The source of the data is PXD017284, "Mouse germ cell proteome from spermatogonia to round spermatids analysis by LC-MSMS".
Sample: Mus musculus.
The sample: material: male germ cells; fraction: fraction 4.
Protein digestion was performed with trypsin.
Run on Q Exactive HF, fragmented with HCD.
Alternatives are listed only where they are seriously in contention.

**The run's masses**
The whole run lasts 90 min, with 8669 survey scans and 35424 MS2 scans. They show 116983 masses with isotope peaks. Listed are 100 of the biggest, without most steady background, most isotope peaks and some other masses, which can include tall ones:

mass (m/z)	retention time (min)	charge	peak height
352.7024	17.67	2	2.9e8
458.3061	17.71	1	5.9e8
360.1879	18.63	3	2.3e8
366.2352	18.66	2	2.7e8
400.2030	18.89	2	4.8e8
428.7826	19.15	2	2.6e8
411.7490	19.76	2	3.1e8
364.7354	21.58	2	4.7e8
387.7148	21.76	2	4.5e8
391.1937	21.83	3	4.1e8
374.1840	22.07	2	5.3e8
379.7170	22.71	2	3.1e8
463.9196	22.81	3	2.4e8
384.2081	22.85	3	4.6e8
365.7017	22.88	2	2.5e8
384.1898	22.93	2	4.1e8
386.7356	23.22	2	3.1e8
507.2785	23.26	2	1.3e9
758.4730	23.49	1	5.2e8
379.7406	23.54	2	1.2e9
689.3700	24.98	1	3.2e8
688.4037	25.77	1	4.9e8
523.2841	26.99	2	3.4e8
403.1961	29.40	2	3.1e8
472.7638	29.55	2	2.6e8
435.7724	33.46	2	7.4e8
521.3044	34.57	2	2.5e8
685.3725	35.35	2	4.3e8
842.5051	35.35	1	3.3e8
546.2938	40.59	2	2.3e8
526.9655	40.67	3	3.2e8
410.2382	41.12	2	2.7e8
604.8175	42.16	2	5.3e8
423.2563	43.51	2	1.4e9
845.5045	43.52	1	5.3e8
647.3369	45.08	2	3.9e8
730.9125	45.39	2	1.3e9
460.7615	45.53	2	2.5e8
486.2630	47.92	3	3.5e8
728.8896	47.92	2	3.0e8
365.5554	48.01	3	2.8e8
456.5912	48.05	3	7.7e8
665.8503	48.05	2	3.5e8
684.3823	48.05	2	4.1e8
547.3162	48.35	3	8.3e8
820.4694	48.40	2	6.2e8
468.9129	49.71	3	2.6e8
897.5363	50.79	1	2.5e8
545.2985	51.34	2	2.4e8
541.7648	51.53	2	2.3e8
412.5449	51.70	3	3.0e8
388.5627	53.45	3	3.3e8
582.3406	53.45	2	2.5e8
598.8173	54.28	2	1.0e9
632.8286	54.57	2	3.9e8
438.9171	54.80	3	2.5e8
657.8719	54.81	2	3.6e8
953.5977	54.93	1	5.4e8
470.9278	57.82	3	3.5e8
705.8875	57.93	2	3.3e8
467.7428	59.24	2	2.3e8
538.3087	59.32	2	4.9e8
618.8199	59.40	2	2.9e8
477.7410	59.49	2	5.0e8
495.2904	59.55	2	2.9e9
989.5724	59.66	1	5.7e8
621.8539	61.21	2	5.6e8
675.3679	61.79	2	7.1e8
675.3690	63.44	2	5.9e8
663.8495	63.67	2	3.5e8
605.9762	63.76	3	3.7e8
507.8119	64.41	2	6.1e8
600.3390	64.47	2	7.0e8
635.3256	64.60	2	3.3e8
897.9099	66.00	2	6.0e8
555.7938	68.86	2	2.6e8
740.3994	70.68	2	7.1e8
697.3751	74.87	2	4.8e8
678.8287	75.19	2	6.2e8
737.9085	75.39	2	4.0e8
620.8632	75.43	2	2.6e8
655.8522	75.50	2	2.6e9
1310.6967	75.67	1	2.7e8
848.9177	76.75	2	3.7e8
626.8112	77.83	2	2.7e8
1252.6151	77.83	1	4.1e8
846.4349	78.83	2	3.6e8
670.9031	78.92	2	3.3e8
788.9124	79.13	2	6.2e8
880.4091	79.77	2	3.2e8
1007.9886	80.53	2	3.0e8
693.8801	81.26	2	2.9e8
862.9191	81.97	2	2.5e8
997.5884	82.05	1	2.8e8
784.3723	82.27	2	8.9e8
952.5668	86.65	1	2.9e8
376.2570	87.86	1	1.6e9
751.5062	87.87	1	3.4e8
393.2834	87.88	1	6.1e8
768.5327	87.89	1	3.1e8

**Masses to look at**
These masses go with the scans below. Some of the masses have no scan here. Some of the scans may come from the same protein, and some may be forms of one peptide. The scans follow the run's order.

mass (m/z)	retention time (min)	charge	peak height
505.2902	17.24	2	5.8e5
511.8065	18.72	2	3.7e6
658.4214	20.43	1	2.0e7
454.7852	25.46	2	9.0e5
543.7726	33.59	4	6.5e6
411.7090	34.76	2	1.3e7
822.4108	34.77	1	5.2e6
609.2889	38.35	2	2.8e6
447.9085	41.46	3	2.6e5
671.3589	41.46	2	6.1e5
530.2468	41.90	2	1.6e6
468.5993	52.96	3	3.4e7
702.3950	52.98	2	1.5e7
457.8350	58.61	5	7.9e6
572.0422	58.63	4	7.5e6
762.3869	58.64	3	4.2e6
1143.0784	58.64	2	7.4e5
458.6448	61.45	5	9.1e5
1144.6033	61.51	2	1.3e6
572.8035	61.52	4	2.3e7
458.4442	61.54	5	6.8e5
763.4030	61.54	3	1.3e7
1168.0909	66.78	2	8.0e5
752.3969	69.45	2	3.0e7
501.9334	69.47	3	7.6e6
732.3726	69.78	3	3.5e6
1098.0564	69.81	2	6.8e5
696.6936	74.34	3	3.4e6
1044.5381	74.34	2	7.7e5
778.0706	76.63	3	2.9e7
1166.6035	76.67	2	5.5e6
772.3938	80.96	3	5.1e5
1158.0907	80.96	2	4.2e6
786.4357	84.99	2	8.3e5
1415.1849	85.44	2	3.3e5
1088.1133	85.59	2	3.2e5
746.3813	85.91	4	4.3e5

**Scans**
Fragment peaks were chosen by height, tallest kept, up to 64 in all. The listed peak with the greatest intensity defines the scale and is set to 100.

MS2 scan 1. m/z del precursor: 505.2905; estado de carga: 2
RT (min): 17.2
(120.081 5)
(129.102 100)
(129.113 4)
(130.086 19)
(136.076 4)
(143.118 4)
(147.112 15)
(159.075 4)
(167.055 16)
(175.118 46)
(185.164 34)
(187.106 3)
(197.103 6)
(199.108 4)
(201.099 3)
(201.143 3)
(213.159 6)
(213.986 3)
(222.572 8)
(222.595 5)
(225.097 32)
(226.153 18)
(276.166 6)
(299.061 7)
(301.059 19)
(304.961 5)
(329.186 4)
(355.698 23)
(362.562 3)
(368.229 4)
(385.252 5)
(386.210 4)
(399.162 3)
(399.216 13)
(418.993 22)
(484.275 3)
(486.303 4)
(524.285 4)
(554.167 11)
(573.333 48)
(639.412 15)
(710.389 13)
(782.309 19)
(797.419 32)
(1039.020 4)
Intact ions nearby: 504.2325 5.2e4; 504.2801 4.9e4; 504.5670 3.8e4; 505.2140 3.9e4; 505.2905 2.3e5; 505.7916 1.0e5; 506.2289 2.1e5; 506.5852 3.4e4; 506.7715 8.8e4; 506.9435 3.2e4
Best candidate: LVSHSTPIR
Chance of being right: 99%
From: Testis-specific Y-encoded-like protein 2 (Tspyl2, Q7TQI8)
Matched peaks: 129.113 is immonium R, 175.118 is y1, 185.164 is a2, 213.159 is b2, 355.698 is y6^2, 368.229 is y3-NH3, 385.252 is y3, 399.216 is y7^2, 486.303 is y4, 524.285 is b5, 573.333 is y5, 710.389 is y6, 797.419 is y7

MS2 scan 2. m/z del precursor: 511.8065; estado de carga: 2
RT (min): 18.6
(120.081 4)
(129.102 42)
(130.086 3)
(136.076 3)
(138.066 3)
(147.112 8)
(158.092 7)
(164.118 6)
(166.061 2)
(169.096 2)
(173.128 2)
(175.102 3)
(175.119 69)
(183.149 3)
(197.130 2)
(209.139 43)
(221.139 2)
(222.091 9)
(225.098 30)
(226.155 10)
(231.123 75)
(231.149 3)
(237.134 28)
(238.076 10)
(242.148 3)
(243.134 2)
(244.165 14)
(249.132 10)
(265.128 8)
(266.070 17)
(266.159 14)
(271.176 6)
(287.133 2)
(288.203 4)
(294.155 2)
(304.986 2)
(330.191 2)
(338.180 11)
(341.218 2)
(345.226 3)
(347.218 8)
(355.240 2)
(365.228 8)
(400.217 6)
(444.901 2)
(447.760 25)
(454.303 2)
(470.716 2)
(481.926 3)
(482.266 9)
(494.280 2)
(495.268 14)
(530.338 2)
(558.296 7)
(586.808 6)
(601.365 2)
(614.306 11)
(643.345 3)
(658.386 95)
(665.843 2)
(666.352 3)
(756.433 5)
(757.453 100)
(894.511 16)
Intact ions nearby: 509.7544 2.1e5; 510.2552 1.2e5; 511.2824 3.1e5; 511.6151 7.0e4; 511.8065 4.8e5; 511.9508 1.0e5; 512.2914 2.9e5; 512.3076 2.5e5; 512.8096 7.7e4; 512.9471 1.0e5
Best candidate: KHVGALLER
Chance of being right: 99%
From: Dynein axonemal assembly factor 5 (Dnaaf5, B9EJR8)
Matched peaks: 158.092 is y1-NH3, 175.119 is y1, 209.139 is int(HV-CO), 237.134 is int(HV), 242.148 is int(GAL), 243.134 is int(LE), 249.132 is b2-NH3, 266.159 is b2, 287.133 is y2-NH3, 294.155 is int(HVG), 341.218 is int(VGAL), 347.218 is b3-H2O, 365.228 is b3, 400.217 is y3-NH3, 447.760 is y8^2, 601.365 is y5, 658.386 is y6, 757.453 is y7, 894.511 is y8

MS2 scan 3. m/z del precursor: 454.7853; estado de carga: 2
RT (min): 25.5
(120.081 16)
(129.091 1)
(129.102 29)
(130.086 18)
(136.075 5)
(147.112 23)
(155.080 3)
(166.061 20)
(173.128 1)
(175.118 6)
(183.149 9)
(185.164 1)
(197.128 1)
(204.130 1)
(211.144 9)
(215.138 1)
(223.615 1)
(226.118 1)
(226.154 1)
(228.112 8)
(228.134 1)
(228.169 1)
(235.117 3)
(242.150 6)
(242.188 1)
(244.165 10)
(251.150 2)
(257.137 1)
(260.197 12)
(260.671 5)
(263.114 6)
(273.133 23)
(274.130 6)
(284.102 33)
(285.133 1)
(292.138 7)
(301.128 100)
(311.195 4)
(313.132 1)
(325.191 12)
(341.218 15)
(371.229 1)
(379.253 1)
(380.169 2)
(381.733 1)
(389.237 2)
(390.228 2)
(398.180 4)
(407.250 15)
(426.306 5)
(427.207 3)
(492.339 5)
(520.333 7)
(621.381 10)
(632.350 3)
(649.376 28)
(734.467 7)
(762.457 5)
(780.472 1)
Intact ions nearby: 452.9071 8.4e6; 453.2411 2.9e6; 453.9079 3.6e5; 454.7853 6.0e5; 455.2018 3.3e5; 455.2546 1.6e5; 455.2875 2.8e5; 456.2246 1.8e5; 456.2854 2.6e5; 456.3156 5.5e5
Best candidate: RLHLELK
Chance of being right: 60%
Lower-ranked matches: RIHLEIK - 35%
The I/L forms fit the peaks equally well.
From: SEC23-interacting protein (Sec23ip, Q6NZC7) (or a close relative)
Matched peaks for the leading candidate: 129.102 is y1-H2O, 130.086 is y1-NH3, 147.112 is y1, 242.188 is y2-H2O, 260.197 is y2, 260.671 is b4^2, 325.191 is b5^2, 371.229 is y3-H2O, 379.253 is a3, 381.733 is b6^2, 389.237 is y3, 390.228 is b3-NH3, 407.250 is b3, 492.339 is a4, 520.333 is b4, 621.381 is a5, 632.350 is b5-NH3, 649.376 is b5, 734.467 is a6, 762.457 is b6

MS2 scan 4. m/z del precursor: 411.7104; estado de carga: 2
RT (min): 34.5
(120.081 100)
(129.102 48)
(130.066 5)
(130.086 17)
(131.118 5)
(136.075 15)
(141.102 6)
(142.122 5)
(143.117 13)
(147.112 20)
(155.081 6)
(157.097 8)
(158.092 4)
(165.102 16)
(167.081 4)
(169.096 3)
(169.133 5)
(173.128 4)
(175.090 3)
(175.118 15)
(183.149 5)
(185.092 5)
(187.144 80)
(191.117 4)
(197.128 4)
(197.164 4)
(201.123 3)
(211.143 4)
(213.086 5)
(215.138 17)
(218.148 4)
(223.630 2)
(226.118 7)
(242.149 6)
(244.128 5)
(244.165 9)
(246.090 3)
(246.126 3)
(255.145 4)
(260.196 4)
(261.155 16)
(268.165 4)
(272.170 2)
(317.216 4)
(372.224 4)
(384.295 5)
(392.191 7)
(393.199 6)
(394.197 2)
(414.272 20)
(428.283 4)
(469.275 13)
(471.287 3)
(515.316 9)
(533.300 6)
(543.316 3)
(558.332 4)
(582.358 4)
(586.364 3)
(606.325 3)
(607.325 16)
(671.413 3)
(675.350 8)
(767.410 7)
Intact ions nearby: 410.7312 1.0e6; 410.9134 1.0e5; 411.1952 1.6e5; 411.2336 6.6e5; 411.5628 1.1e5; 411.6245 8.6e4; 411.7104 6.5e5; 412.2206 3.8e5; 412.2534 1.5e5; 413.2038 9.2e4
Best candidate: FC[Carbamidomethyl]TPGLK
Chance of being right: 99%
From: SKA complex subunit 3 (Ska3, Q8C263)
Matched peaks: 120.081 is immonium F, 129.102 is y1-H2O, 130.086 is y1-NH3, 147.112 is y1, 260.196 is y2, 268.165 is int(PGL), 317.216 is y3, 414.272 is y4, 515.316 is y5, 675.350 is y6

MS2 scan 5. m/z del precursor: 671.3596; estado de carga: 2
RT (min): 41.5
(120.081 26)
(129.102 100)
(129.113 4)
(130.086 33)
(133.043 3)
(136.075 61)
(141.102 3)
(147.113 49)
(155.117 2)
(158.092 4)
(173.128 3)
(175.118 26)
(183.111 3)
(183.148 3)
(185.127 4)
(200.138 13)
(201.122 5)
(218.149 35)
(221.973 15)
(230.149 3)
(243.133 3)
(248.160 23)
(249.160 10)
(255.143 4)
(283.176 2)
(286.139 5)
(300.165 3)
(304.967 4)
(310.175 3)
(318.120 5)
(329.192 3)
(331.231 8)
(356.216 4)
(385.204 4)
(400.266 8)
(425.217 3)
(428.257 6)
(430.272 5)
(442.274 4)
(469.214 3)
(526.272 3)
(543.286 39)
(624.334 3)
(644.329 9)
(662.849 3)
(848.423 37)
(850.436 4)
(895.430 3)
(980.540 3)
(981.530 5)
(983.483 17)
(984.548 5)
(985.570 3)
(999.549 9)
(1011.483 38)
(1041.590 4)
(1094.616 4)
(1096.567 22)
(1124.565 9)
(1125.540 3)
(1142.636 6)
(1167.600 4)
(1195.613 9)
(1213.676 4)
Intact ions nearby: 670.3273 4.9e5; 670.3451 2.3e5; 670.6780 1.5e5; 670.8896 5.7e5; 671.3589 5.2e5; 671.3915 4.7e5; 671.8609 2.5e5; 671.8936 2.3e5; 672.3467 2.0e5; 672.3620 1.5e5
Best candidate: RATVN[Deamidated]TFGYIAK
Chance of being right: 99%
From: Splicing factor 3B subunit 1 (Sf3b1, Q99NB9)
Matched peaks: 120.081 is immonium F, 129.102 is y1-H2O, 129.113 is a1, 130.086 is y1-NH3, 136.075 is immonium Y, 147.113 is y1, 185.127 is int(IA), 200.138 is y2-H2O, 201.122 is y2-NH3, 218.149 is y2, 329.192 is b3, 331.231 is y3, 400.266 is a4, 428.257 is b4, 543.286 is b5, 644.329 is b6, 662.849 is prec-NH3^2, 848.423 is b8, 1011.483 is b9, 1096.567 is y10-H2O, 1124.565 is b10, 1167.600 is y11-H2O, 1195.613 is b11

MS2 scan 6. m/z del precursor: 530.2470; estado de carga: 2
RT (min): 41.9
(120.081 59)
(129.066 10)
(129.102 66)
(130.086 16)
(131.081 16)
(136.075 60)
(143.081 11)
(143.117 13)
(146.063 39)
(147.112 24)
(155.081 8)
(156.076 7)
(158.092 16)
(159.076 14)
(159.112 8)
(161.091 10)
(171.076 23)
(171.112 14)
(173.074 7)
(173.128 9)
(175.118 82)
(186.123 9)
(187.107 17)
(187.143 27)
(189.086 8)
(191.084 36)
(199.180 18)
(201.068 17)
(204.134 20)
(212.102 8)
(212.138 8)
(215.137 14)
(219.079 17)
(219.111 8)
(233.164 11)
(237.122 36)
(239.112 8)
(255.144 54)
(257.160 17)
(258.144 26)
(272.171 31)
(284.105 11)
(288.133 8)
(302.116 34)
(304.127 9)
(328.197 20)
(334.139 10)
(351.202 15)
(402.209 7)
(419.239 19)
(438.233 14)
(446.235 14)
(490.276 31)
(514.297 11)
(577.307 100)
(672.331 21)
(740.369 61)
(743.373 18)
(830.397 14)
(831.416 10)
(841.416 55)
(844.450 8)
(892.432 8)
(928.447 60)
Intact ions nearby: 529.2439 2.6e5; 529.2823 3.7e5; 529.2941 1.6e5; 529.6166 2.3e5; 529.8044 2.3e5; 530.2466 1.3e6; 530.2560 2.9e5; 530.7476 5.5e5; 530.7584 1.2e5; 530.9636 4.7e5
Best candidate: MSTYSAFPR
Chance of being right: 99%
From: Baculoviral IAP repeat-containing protein 2 (Birc2, Q62210)
Matched peaks: 120.081 is immonium F, 131.081 is int(SA-CO), 136.075 is immonium Y, 158.092 is y1-NH3, 159.076 is int(SA), 161.091 is int(ST-CO), 171.076 is int(ST-H2O), 175.118 is y1, 189.086 is int(ST), 191.084 is a2, 201.068 is b2-H2O, 219.079 is b2, 219.111 is int(AF), 255.144 is y2-NH3, 272.171 is y2, 302.116 is b3-H2O, 402.209 is y3-NH3, 419.239 is y3, 490.276 is y4, 577.307 is y5, 740.369 is y6, 841.416 is y7, 928.447 is y8

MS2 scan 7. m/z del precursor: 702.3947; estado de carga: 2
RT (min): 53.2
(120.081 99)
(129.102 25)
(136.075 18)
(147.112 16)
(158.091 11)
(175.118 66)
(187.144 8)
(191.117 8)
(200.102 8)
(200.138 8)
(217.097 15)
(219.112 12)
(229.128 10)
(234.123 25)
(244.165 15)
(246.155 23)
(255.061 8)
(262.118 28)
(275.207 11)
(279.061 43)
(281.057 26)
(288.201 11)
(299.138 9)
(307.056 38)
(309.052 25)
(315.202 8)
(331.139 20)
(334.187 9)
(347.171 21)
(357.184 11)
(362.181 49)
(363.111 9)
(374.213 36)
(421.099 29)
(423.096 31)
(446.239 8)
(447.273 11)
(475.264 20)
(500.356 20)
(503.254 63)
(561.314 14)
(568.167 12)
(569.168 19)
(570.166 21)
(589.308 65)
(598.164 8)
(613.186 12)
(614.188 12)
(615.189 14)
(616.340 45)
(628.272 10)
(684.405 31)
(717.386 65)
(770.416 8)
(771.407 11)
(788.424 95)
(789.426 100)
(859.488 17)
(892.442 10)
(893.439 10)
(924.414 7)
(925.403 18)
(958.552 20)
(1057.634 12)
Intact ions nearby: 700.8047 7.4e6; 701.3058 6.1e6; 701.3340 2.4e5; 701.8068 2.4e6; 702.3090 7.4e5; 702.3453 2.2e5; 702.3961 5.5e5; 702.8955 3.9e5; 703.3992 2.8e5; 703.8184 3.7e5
Best candidate: FAQVVLQDLDKK
Chance of being right: 90%
From: Heat shock 70 kDa protein 14 (Hspa14, Q99M31)
Matched peaks: 120.081 is immonium F, 129.102 is y1-H2O, 147.112 is y1, 191.117 is a2, 219.112 is b2, 275.207 is y2, 347.171 is b3, 446.239 is b4, 859.488 is y7, 958.552 is y8

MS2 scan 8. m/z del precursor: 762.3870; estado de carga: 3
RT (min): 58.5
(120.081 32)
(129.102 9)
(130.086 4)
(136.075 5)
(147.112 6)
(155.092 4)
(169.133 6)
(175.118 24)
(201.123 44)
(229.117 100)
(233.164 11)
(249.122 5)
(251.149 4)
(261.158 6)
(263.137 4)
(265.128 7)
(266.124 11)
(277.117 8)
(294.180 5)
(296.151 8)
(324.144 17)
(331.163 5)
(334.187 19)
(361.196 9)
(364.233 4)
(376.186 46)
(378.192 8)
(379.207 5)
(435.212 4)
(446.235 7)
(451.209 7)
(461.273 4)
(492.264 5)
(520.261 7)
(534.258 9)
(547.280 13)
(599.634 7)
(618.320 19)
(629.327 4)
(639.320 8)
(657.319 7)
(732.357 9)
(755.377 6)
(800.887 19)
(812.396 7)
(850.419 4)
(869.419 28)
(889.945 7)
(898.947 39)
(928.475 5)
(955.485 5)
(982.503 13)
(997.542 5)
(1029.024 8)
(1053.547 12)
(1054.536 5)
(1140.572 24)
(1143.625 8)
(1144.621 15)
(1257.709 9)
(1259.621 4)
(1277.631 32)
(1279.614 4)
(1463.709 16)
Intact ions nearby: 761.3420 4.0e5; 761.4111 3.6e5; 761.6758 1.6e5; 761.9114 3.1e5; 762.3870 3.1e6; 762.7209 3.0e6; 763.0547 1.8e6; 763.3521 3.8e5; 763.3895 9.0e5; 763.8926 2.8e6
Best candidate: VEFLPVHWHSALGGHATGVDR
Chance of being right: 99%
From: SEC23-interacting protein (Sec23ip, Q6NZC7)
Matched peaks: 120.081 is immonium F, 175.118 is y1, 201.123 is a2, 229.117 is b2, 233.164 is int(FL-CO), 249.122 is int(EF-CO), 261.158 is int(FL), 266.124 is int(GHA), 277.117 is int(EF), 296.151 is int(HW-CO), 324.144 is int(HW), 334.187 is int(PVH), 376.186 is b3, 378.192 is y7^2, 435.212 is y9^2, 446.235 is y4, 520.261 is int(PVHW), 547.280 is y5, 618.320 is y6, 639.320 is y13^2, 657.319 is int(PVHWH), 732.357 is y14^2, 755.377 is y7, 800.887 is y15^2, 812.396 is y8, 850.419 is y16^2, 869.419 is y9, 889.945 is y17-H2O^2, 898.947 is y17^2, 955.485 is y18^2, 982.503 is y10, 1029.024 is y19^2, 1053.547 is y11, 1140.572 is y12, 1259.621 is y13-H2O, 1277.631 is y13, 1463.709 is y14

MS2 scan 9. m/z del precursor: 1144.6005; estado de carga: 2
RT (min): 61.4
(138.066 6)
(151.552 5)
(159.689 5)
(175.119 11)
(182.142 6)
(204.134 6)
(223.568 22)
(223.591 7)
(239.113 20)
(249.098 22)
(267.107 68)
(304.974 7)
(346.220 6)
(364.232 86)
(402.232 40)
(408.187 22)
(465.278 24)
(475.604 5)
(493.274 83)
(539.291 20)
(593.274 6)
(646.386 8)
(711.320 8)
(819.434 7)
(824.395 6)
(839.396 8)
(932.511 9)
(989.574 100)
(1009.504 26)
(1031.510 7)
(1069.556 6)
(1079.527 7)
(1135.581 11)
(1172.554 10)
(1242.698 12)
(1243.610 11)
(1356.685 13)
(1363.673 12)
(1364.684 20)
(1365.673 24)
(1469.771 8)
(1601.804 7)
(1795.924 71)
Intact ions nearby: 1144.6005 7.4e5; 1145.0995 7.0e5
Best candidate: LIHEPSAALLAYGIGQDHPTGK
Chance of being right: 99%
From: Heat shock 70 kDa protein 14 (Hspa14, Q99M31)
Matched peaks: 204.134 is y2, 239.113 is int(HE-CO), 249.098 is int(HE-H2O), 267.107 is int(HE), 346.220 is b3-H2O, 364.232 is b3, 402.232 is y4, 465.278 is a4, 493.274 is b4, 539.291 is y5, 819.434 is b8, 839.396 is y8, 932.511 is b9, 1009.504 is y10, 1031.510 is y20^2, 1135.581 is prec-H2O^2, 1172.554 is y11, 1243.610 is y12, 1356.685 is y13, 1469.771 is y14, 1795.924 is y18

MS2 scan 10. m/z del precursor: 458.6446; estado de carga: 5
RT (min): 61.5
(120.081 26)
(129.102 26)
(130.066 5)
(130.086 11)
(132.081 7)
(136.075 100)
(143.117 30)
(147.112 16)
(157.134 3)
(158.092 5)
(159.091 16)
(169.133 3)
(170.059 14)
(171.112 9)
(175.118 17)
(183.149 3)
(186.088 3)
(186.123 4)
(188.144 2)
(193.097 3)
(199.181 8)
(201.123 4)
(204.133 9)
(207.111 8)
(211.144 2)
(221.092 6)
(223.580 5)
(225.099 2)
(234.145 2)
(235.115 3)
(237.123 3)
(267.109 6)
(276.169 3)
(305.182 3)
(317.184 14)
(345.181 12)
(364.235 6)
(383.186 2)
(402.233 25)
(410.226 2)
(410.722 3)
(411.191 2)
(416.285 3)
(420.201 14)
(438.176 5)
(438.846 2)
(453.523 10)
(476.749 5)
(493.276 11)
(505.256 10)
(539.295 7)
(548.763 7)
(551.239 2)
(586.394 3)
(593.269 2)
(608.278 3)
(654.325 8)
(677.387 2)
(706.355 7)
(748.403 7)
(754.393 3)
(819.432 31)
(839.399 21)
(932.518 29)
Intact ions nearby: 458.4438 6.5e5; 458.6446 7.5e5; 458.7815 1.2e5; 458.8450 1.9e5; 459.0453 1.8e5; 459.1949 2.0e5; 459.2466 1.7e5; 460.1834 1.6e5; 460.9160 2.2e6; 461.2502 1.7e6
Best candidate: LIHEPSAALLAYGIGQDHPTGK selected as M+1
Chance of being right: 99%
From: Heat shock 70 kDa protein 14 (Hspa14, Q99M31)
Matched peaks: 129.102 is y1-H2O, 130.086 is y1-NH3, 136.075 is immonium Y, 143.117 is int(GI-CO), 147.112 is y1, 158.092 is int(GQ-CO), 171.112 is int(GI), 186.088 is int(GQ), 186.123 is y2-H2O, 193.097 is int(YG-CO), 199.181 is a2, 204.133 is y2, 221.092 is int(YG), 267.109 is int(HE), 305.182 is y3, 364.235 is b3, 383.186 is y7-NH3^2, 402.233 is y4, 410.226 is b8^2, 411.191 is y8-H2O^2, 420.201 is y8^2, 476.749 is y9^2, 493.276 is b4, 505.256 is y10^2, 539.295 is y5, 654.325 is y6, 748.403 is b7, 819.432 is b8, 839.399 is y8, 932.518 is b9

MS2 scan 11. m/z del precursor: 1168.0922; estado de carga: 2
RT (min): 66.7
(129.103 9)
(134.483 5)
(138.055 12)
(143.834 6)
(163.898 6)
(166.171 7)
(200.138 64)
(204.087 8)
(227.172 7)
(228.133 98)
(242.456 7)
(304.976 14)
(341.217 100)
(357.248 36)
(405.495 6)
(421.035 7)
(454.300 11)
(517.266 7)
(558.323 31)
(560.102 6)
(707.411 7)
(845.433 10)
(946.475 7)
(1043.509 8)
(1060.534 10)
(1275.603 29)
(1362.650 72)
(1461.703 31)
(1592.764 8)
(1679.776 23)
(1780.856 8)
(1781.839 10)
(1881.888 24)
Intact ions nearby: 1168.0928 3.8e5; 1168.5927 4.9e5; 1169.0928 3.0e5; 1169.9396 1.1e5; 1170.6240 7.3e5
Best candidate: NILITTSMVSSQNTATDSNPLK
Chance of being right: 99%
From: Transcription initiation factor TFIID subunit 9B (Taf9b, Q6NZA9)
Matched peaks: 129.103 is y1-H2O, 200.138 is a2, 227.172 is int(IL), 228.133 is b2, 341.217 is b3, 357.248 is y3, 454.300 is b4, 558.323 is y5, 845.433 is y8, 946.475 is y9, 1043.509 is y10-NH3, 1060.534 is y10, 1275.603 is y12, 1362.650 is y13, 1461.703 is y14, 1592.764 is y15, 1679.776 is y16, 1780.856 is y17, 1881.888 is y18

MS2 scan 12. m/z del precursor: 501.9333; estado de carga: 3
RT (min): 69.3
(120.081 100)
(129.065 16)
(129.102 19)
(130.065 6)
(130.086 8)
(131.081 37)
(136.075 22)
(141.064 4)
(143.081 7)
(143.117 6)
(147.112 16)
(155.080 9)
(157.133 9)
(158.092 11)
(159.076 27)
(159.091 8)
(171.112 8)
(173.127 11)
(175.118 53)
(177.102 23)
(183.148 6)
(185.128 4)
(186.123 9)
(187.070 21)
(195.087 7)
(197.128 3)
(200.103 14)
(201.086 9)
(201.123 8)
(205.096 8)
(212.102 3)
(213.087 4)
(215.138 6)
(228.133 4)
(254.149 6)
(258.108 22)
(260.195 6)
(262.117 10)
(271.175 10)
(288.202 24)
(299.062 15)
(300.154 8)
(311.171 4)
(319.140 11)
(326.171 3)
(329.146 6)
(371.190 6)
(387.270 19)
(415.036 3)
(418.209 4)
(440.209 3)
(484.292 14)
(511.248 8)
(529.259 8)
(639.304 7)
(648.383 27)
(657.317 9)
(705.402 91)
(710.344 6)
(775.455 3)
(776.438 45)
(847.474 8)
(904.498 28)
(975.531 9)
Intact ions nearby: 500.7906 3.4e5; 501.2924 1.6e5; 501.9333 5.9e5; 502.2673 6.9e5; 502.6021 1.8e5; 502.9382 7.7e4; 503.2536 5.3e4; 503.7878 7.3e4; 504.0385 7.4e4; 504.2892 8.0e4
Best candidate: SALGEAAGAAGFNVLR
Chance of being right: 99%
From: Heat shock 70 kDa protein 14 (Hspa14, Q99M31)
Matched peaks: 120.081 is immonium F, 129.065 is int(AG), 131.081 is a2, 141.064 is b2-H2O, 143.081 is int(AA), 143.117 is int(LG-CO), 157.133 is int(AL-CO), 158.092 is y1-NH3, 159.076 is b2, 171.112 is int(LG), 175.118 is y1, 177.102 is int(GF-CO), 185.128 is int(AL), 187.070 is int(GE), 200.103 is int(AAG), 201.086 is int(EA), 205.096 is int(GF), 254.149 is b3-H2O, 258.108 is int(GEA), 262.117 is int(FN), 271.175 is y2-NH3, 288.202 is y2, 300.154 is int(LGE), 311.171 is b4-H2O, 319.140 is int(GFN), 329.146 is int(GEAA), 371.190 is int(ALGE), 387.270 is y3, 418.209 is int(GFNV), 440.209 is b5-H2O, 511.248 is b6-H2O, 529.259 is b6, 639.304 is b8-H2O, 648.383 is y5, 657.317 is b8, 705.402 is y6, 710.344 is b9-H2O, 776.438 is y7, 847.474 is y8, 904.498 is y9, 975.531 is y10

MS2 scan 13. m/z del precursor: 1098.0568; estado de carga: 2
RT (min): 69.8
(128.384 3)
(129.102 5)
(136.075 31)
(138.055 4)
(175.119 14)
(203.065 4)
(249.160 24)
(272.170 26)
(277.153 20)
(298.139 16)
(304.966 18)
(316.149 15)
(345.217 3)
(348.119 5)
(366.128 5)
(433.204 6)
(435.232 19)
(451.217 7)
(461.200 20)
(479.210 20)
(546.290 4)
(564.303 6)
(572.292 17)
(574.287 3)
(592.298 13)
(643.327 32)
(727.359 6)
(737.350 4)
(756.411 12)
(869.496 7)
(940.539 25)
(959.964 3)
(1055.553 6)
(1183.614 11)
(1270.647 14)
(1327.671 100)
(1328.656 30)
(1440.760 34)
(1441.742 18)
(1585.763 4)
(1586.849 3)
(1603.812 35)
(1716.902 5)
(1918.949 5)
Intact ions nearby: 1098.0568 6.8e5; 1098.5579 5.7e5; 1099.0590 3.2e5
Best candidate: IYN[Deamidated]SIYIGSQDALIAHYPR
Chance of being right: 95%
From: Splicing factor 3B subunit 1 (Sf3b1, Q99NB9)
Matched peaks: 136.075 is immonium Y, 175.119 is y1, 203.065 is int(N[Deamidated]S), 249.160 is a2, 272.170 is y2, 277.153 is b2, 298.139 is int(N[Deamidated]SI-H2O), 316.149 is int(N[Deamidated]SI), 348.119 is int(YN[Deamidated]S-H2O), 366.128 is int(YN[Deamidated]S), 435.232 is y3, 451.217 is a4, 461.200 is b4-H2O, 479.210 is b4, 564.303 is a5, 572.292 is y4, 574.287 is b5-H2O, 592.298 is b5, 643.327 is y5, 737.350 is b6-H2O, 756.411 is y6, 869.496 is y7, 940.539 is y8, 1055.553 is y9, 1183.614 is y10, 1270.647 is y11, 1327.671 is y12, 1440.760 is y13, 1603.812 is y14, 1716.902 is y15, 1918.949 is y17

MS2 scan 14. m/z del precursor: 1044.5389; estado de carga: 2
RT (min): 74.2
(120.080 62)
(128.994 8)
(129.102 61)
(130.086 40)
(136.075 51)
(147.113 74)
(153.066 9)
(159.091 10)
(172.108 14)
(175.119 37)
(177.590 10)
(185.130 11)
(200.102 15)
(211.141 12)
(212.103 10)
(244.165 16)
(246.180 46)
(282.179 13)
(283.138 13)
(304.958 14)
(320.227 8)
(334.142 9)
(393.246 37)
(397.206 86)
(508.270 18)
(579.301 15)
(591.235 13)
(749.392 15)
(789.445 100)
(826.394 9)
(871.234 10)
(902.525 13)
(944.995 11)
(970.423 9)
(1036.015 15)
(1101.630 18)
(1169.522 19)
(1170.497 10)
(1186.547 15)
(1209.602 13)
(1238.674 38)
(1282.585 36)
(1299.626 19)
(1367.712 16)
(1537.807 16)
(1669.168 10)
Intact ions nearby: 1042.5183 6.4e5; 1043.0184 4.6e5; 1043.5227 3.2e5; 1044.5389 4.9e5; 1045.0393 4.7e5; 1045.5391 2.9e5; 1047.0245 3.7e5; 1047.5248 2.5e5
Best candidate: QATSYGIEHAQLPLADFVK
Chance of being right: 99%
From: tRNA methyltransferase 10 homolog A (Trmt10a, A0A0R4J205)
Matched peaks: 120.080 is immonium F, 129.102 is y1-H2O, 130.086 is y1-NH3, 136.075 is immonium Y, 147.113 is y1, 172.108 is a2, 200.102 is b2, 211.141 is int(LP), 246.180 is y2, 282.179 is int(PLA), 283.138 is b3-H2O, 393.246 is y3, 397.206 is int(PLAD), 508.270 is y4, 579.301 is y5, 591.235 is b6-NH3, 789.445 is y7, 902.525 is y8, 944.995 is y17^2, 970.423 is b9-NH3, 1036.015 is prec-NH3^2, 1101.630 is y10, 1169.522 is b11-NH3, 1186.547 is b11, 1238.674 is y11, 1282.585 is b12-NH3, 1299.626 is b12, 1367.712 is y12, 1537.807 is y14

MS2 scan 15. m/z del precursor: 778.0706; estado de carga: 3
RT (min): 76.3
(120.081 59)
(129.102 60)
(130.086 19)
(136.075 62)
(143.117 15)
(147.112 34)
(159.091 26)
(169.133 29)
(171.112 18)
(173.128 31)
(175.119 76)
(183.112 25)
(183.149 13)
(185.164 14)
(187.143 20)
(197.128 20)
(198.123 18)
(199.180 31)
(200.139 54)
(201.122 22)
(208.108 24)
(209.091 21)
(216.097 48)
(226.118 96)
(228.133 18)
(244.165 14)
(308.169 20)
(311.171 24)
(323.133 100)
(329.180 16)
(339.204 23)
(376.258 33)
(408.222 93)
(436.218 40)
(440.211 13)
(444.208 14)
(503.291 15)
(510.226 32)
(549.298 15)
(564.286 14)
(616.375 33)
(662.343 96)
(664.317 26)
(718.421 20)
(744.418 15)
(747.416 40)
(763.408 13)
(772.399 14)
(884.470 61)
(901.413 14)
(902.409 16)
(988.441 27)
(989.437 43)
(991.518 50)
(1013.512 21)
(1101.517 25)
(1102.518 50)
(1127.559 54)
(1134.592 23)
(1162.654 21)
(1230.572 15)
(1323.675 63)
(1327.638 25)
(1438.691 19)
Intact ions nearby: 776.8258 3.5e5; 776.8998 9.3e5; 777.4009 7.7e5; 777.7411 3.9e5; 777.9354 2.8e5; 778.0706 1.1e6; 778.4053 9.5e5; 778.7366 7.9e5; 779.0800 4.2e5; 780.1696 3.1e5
Best candidate: QPNIISQLDPVNEHMLNTIR
Chance of being right: 99%
From: ATP-dependent RNA helicase A (Dhx9, O70133)
Matched peaks: 169.133 is int(PV-CO), 173.128 is int(IS-CO), 175.119 is y1, 183.112 is int(IS-H2O), 197.128 is int(PV), 198.123 is a2, 200.139 is int(NI-CO), 201.122 is int(IS), 208.108 is b2-H2O, 209.091 is b2-NH3, 216.097 is int(SQ), 226.118 is b2, 228.133 is int(NI), 311.171 is int(PVN), 323.133 is b3-NH3, 329.180 is int(ISQ), 436.218 is b4-NH3, 440.211 is int(PVNE), 444.208 is int(SQLD), 503.291 is y4, 549.298 is b5-NH3, 564.286 is y9^2, 616.375 is y5, 662.343 is y11^2, 747.416 is y6, 763.408 is b7-H2O, 772.399 is prec-NH3^3, 884.470 is y7, 991.518 is b9-H2O, 1013.512 is y8, 1127.559 is y9, 1323.675 is y11, 1438.691 is y12

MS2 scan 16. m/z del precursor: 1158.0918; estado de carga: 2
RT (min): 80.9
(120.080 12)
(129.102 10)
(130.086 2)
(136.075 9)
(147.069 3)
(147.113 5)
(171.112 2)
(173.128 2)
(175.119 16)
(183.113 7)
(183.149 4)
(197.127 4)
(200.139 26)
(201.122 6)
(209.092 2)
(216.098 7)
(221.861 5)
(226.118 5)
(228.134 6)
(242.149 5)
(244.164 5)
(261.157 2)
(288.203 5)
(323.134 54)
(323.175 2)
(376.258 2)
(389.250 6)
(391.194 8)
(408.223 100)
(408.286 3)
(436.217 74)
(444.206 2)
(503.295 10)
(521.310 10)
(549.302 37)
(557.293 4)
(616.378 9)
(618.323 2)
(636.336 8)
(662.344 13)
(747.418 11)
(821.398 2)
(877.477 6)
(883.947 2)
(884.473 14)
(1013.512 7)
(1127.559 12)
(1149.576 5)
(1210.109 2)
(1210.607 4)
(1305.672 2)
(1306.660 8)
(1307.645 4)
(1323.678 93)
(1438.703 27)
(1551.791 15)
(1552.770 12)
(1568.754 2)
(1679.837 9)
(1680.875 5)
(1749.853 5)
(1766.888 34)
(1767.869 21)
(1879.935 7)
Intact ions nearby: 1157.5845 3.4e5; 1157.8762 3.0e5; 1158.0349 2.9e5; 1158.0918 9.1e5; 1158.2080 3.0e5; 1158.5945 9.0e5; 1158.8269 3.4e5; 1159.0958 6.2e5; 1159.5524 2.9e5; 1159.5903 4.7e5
Relative to scan 15, this peptide measures about 17.02 Da lighter. Shared peaks include scan 15's y5, y6, y7, y8, y9, y11, y11^2 and y12. Shifted by that mass: that scan's b2 to 209.092.
Best candidate: [Gln->pyro-Glu]-QPNIISQLDPVNEHMLNTIR
Chance of being right: 99%
From: ATP-dependent RNA helicase A (Dhx9, O70133)
Matched peaks: 173.128 is int(IS-CO), 175.119 is y1, 183.113 is int(IS-H2O), 197.127 is int(PV), 200.139 is int(NI-CO), 201.122 is int(IS), 209.092 is b2, 216.098 is int(SQ), 228.134 is int(NI), 242.149 is int(QL), 288.203 is y2, 323.134 is b3, 389.250 is y3, 408.223 is a4, 436.217 is b4, 444.206 is int(SQLD), 503.295 is y4, 521.310 is a5, 549.302 is b5, 616.378 is y5, 618.323 is b6-H2O, 636.336 is b6, 662.344 is y11^2, 747.418 is y6, 877.477 is b8, 883.947 is y15^2, 884.473 is y7, 1013.512 is y8, 1127.559 is y9, 1149.576 is prec-NH3^2, 1305.672 is y11-H2O, 1306.660 is y11-NH3, 1323.678 is y11, 1438.703 is y12, 1551.791 is y13, 1568.754 is b14, 1679.837 is y14, 1749.853 is y15-NH3, 1766.888 is y15

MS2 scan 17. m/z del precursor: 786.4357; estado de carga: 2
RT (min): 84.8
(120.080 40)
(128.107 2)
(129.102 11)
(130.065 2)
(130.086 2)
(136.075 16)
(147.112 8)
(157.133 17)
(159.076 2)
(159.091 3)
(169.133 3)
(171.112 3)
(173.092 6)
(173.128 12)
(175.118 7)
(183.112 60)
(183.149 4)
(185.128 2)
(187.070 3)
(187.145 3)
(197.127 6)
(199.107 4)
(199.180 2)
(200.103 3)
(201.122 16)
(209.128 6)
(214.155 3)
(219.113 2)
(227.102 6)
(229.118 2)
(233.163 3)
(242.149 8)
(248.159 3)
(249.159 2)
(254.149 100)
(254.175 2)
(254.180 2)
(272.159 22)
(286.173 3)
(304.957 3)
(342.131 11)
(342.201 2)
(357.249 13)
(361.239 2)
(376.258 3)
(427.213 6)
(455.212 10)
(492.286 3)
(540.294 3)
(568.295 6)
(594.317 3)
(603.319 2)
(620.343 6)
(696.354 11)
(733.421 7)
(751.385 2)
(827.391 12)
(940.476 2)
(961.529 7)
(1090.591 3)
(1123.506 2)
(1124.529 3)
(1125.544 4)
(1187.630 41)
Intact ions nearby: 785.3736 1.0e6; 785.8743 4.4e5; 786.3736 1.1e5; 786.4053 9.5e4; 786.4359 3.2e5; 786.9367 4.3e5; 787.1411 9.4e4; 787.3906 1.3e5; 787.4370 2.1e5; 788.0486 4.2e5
Best candidate: VTAIPEDILQMITK
Chance of being right: 99%
From: SKA complex subunit 3 (Ska3, Q8C263)
Matched peaks: 129.102 is y1-H2O, 130.086 is y1-NH3, 147.112 is y1, 157.133 is int(AI-CO), 173.092 is int(TA), 173.128 is a2, 183.112 is b2-H2O, 185.128 is int(AI), 199.107 is int(PE-CO), 201.122 is b2, 214.155 is int(LQ-CO), 227.102 is int(PE), 229.118 is int(DI), 242.149 is int(LQ), 248.159 is y2, 254.149 is b3-H2O, 272.159 is b3, 286.173 is int(TAI), 342.131 is int(PED), 342.201 is int(DIL), 361.239 is y3, 455.212 is int(IPED), 492.286 is y4, 568.295 is int(PEDIL), 594.317 is y10^2, 603.319 is y5-NH3, 620.343 is y5, 696.354 is int(PEDILQ), 733.421 is y6, 961.529 is y8, 1090.591 is y9, 1187.630 is y10

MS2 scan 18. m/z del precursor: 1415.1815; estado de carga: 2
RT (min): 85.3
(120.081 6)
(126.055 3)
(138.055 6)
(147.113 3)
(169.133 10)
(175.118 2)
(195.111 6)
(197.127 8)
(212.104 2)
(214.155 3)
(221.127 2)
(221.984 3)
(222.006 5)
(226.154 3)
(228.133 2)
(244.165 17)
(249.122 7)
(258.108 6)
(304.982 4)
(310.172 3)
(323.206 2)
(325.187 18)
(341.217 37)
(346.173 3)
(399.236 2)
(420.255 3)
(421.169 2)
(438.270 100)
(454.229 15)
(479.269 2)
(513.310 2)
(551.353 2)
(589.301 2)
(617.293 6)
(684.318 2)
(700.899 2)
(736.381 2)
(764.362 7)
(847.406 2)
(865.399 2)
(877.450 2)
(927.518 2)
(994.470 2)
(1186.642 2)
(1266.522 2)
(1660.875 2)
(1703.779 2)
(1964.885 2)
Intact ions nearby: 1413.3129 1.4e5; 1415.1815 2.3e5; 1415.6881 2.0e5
Best candidate: TFPVQEYFLEDC[Carbamidomethyl]IQMTQFIPPPK selected as M+1
Chance of being right: 90%
From: ATP-dependent RNA helicase A (Dhx9, O70133)
Matched peaks: 120.081 is immonium F, 147.113 is y1, 169.133 is int(PV-CO), 195.111 is int(PP), 197.127 is int(PV), 221.127 is a2, 226.154 is y2-H2O, 228.133 is int(VQ), 244.165 is y2, 249.122 is b2, 258.108 is int(QE), 323.206 is y3-H2O, 325.187 is int(PVQ), 341.217 is y3, 346.173 is b3, 421.169 is int(QEY), 438.270 is y4, 454.229 is int(PVQE), 551.353 is y5, 617.293 is int(PVQEY), 764.362 is int(PVQEYF), 847.406 is b7-H2O, 865.399 is b7, 927.518 is y8, 994.470 is b8-H2O, 1186.642 is y10

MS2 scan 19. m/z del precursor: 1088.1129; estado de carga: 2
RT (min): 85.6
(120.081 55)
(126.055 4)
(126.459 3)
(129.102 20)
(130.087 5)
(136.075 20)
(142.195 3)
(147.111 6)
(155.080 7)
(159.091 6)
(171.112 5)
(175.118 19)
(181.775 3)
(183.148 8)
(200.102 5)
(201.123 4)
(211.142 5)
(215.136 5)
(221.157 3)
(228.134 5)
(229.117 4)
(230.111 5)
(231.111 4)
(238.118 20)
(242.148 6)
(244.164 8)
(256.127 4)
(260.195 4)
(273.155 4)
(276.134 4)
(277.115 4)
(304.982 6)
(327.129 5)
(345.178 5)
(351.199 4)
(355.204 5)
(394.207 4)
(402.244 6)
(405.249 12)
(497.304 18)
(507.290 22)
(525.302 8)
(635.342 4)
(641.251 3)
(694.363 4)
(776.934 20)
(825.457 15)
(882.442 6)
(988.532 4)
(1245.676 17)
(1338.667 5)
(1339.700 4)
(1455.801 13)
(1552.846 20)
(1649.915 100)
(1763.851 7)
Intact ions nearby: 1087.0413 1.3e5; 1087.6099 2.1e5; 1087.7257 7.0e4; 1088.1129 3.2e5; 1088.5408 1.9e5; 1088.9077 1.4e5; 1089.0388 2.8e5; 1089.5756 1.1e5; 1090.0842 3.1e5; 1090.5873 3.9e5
Best candidate: GVGPTLPPPLPYVILEEGGIR selected as M+1
Chance of being right: 90%
From: Testis-specific Y-encoded-like protein 2 (Tspyl2, Q7TQI8)
Matched peaks: 129.102 is a2, 136.075 is immonium Y, 155.080 is int(GP), 171.112 is int(GI), 175.118 is y1, 183.148 is int(LP-CO), 211.142 is int(LP), 215.136 is int(TL), 228.134 is int(GGI), 238.118 is int(GPT-H2O), 256.127 is int(GPT), 394.207 is b5-H2O, 402.244 is y4, 405.249 is int(LPPP), 497.304 is a6, 507.290 is b6-H2O, 525.302 is b6, 776.934 is y14^2, 825.457 is y15^2, 1245.676 is y11, 1455.801 is y13, 1552.846 is y14, 1649.915 is y15

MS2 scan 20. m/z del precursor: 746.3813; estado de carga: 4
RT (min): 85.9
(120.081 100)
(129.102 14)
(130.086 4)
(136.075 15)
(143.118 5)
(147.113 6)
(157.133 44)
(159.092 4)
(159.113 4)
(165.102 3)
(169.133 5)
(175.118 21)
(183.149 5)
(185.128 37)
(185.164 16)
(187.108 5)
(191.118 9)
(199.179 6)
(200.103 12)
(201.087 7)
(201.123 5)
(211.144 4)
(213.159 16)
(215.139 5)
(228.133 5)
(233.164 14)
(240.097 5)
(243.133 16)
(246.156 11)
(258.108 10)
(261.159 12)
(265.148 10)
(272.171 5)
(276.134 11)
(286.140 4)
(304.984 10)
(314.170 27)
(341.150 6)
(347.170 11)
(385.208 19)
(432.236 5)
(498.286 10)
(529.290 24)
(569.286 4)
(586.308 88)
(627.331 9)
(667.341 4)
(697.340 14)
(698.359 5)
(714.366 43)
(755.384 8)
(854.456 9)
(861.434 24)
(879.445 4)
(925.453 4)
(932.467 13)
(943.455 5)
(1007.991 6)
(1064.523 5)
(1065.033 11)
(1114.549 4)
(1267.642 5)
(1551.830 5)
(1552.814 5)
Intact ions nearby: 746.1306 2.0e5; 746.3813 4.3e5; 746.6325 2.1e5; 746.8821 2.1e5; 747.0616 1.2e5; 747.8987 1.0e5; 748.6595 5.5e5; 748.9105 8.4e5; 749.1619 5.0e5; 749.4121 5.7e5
Best candidate: ALEALEQVLEEAVRPGADSAAFQGPWAR selected as M+1
Chance of being right: 99%
From: Dynein axonemal assembly factor 5 (Dnaaf5, B9EJR8)
Matched peaks: 120.081 is immonium F, 157.133 is a2, 159.092 is immonium W, 175.118 is y1, 185.128 is b2, 185.164 is int(VL-CO), 201.087 is int(EA), 213.159 is int(VL), 215.139 is int(LE-CO), 228.133 is int(QV), 240.097 is int(EQ-H2O), 243.133 is int(LE), 246.156 is y2, 258.108 is int(EQ), 265.148 is y4^2, 276.134 is int(FQ), 314.170 is b3, 347.170 is int(AFQ), 385.208 is b4, 432.236 is y3, 498.286 is b5, 529.290 is y4, 569.286 is y5-NH3, 586.308 is y5, 627.331 is b6, 697.340 is y6-NH3, 714.366 is y6, 755.384 is b7, 854.456 is b8, 861.434 is y7, 932.467 is y8, 943.455 is y18^2, 1007.991 is y19^2, 1064.523 is y20^2, 1065.033 is y20^2 M+1, 1551.830 is b14

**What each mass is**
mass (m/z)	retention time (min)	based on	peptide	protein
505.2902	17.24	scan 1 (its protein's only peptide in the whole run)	LVSHSTPIR	Tspyl2 (rests on one peptide)
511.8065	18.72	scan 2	KHVGALLER	Dnaaf5
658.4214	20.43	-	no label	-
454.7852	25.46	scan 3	RLHLELK (I or L uncertain)	Sec23ip (or a close relative)
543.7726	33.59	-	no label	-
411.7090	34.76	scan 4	FC[Carbamidomethyl]TPGLK	Ska3
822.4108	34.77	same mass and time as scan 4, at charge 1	FC[Carbamidomethyl]TPGLK	Ska3
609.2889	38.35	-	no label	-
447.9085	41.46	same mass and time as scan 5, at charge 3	RATVN[Deamidated]TFGYIAK	Sf3b1
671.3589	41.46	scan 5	RATVN[Deamidated]TFGYIAK	Sf3b1
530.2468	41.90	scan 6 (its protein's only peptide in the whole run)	MSTYSAFPR	Birc2 (rests on one peptide)
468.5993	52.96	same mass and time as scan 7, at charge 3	FAQVVLQDLDKK	Hspa14
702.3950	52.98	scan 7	FAQVVLQDLDKK	Hspa14
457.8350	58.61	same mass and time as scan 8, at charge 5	VEFLPVHWHSALGGHATGVDR	Sec23ip
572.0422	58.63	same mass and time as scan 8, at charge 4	VEFLPVHWHSALGGHATGVDR	Sec23ip
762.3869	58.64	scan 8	VEFLPVHWHSALGGHATGVDR	Sec23ip
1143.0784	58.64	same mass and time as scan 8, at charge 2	VEFLPVHWHSALGGHATGVDR	Sec23ip
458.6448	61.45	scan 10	LIHEPSAALLAYGIGQDHPTGK selected as M+1	Hspa14
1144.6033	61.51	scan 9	LIHEPSAALLAYGIGQDHPTGK	Hspa14
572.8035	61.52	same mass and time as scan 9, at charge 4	LIHEPSAALLAYGIGQDHPTGK	Hspa14
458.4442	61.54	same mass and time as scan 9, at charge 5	LIHEPSAALLAYGIGQDHPTGK	Hspa14
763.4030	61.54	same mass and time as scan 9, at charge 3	LIHEPSAALLAYGIGQDHPTGK	Hspa14
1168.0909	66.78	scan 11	NILITTSMVSSQNTATDSNPLK	Taf9b
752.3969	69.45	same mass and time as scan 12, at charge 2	SALGEAAGAAGFNVLR	Hspa14
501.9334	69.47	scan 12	SALGEAAGAAGFNVLR	Hspa14
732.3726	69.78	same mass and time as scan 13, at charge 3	IYN[Deamidated]SIYIGSQDALIAHYPR	Sf3b1
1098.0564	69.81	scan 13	IYN[Deamidated]SIYIGSQDALIAHYPR	Sf3b1
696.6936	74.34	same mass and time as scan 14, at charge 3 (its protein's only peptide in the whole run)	QATSYGIEHAQLPLADFVK	Trmt10a (rests on one peptide)
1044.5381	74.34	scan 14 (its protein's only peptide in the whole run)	QATSYGIEHAQLPLADFVK	Trmt10a (rests on one peptide)
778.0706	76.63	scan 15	QPNIISQLDPVNEHMLNTIR	Dhx9
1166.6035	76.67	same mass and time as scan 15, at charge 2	QPNIISQLDPVNEHMLNTIR	Dhx9
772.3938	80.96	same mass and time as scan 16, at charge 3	[Gln->pyro-Glu]-QPNIISQLDPVNEHMLNTIR	Dhx9
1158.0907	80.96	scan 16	[Gln->pyro-Glu]-QPNIISQLDPVNEHMLNTIR	Dhx9
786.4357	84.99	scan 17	VTAIPEDILQMITK	Ska3
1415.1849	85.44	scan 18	TFPVQEYFLEDC[Carbamidomethyl]IQMTQFIPPPK selected as M+1	Dhx9
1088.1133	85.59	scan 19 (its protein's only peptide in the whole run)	GVGPTLPPPLPYVILEEGGIR selected as M+1	Tspyl2 (rests on one peptide)
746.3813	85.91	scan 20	ALEALEQVLEEAVRPGADSAAFQGPWAR selected as M+1	Dnaaf5

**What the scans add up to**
- Scans 1 and 19: 2 peptides of Testis-specific Y-encoded-like protein 2 (Tspyl2, Q7TQI8). These scans cover residues 62-82 and 328-336 of its 677 residues.
- Scans 2 and 20: 2 peptides of Dynein axonemal assembly factor 5 (Dnaaf5, B9EJR8). These scans cover residues 46-73 and 559-567 of its 853 residues.
- Scans 3 and 8: 2 peptides of SEC23-interacting protein (Sec23ip, Q6NZC7). These scans cover residues 491-511 and 852-858 of its 998 residues. 1 of the peptides could also come from a close relative.
- Scans 4 and 17: 2 peptides of SKA complex subunit 3 (Ska3, Q8C263). These scans cover residues 295-301 and 369-382 of its 411 residues.
- Scans 5 and 13: 2 peptides of Splicing factor 3B subunit 1 (Sf3b1, Q99NB9). These scans cover residues 1075-1086 and 1268-1286 of its 1304 residues.
- Scans 7, 9, 10 and 12: 3 peptides of Heat shock 70 kDa protein 14 (Hspa14, Q99M31). These scans cover residues 153-190 and 458-469 of its 509 residues.
- Scans 15, 16 and 18: 2 peptides of ATP-dependent RNA helicase A (Dhx9, O70133). These scans cover residues 569-591 and 1118-1137 of its 1380 residues.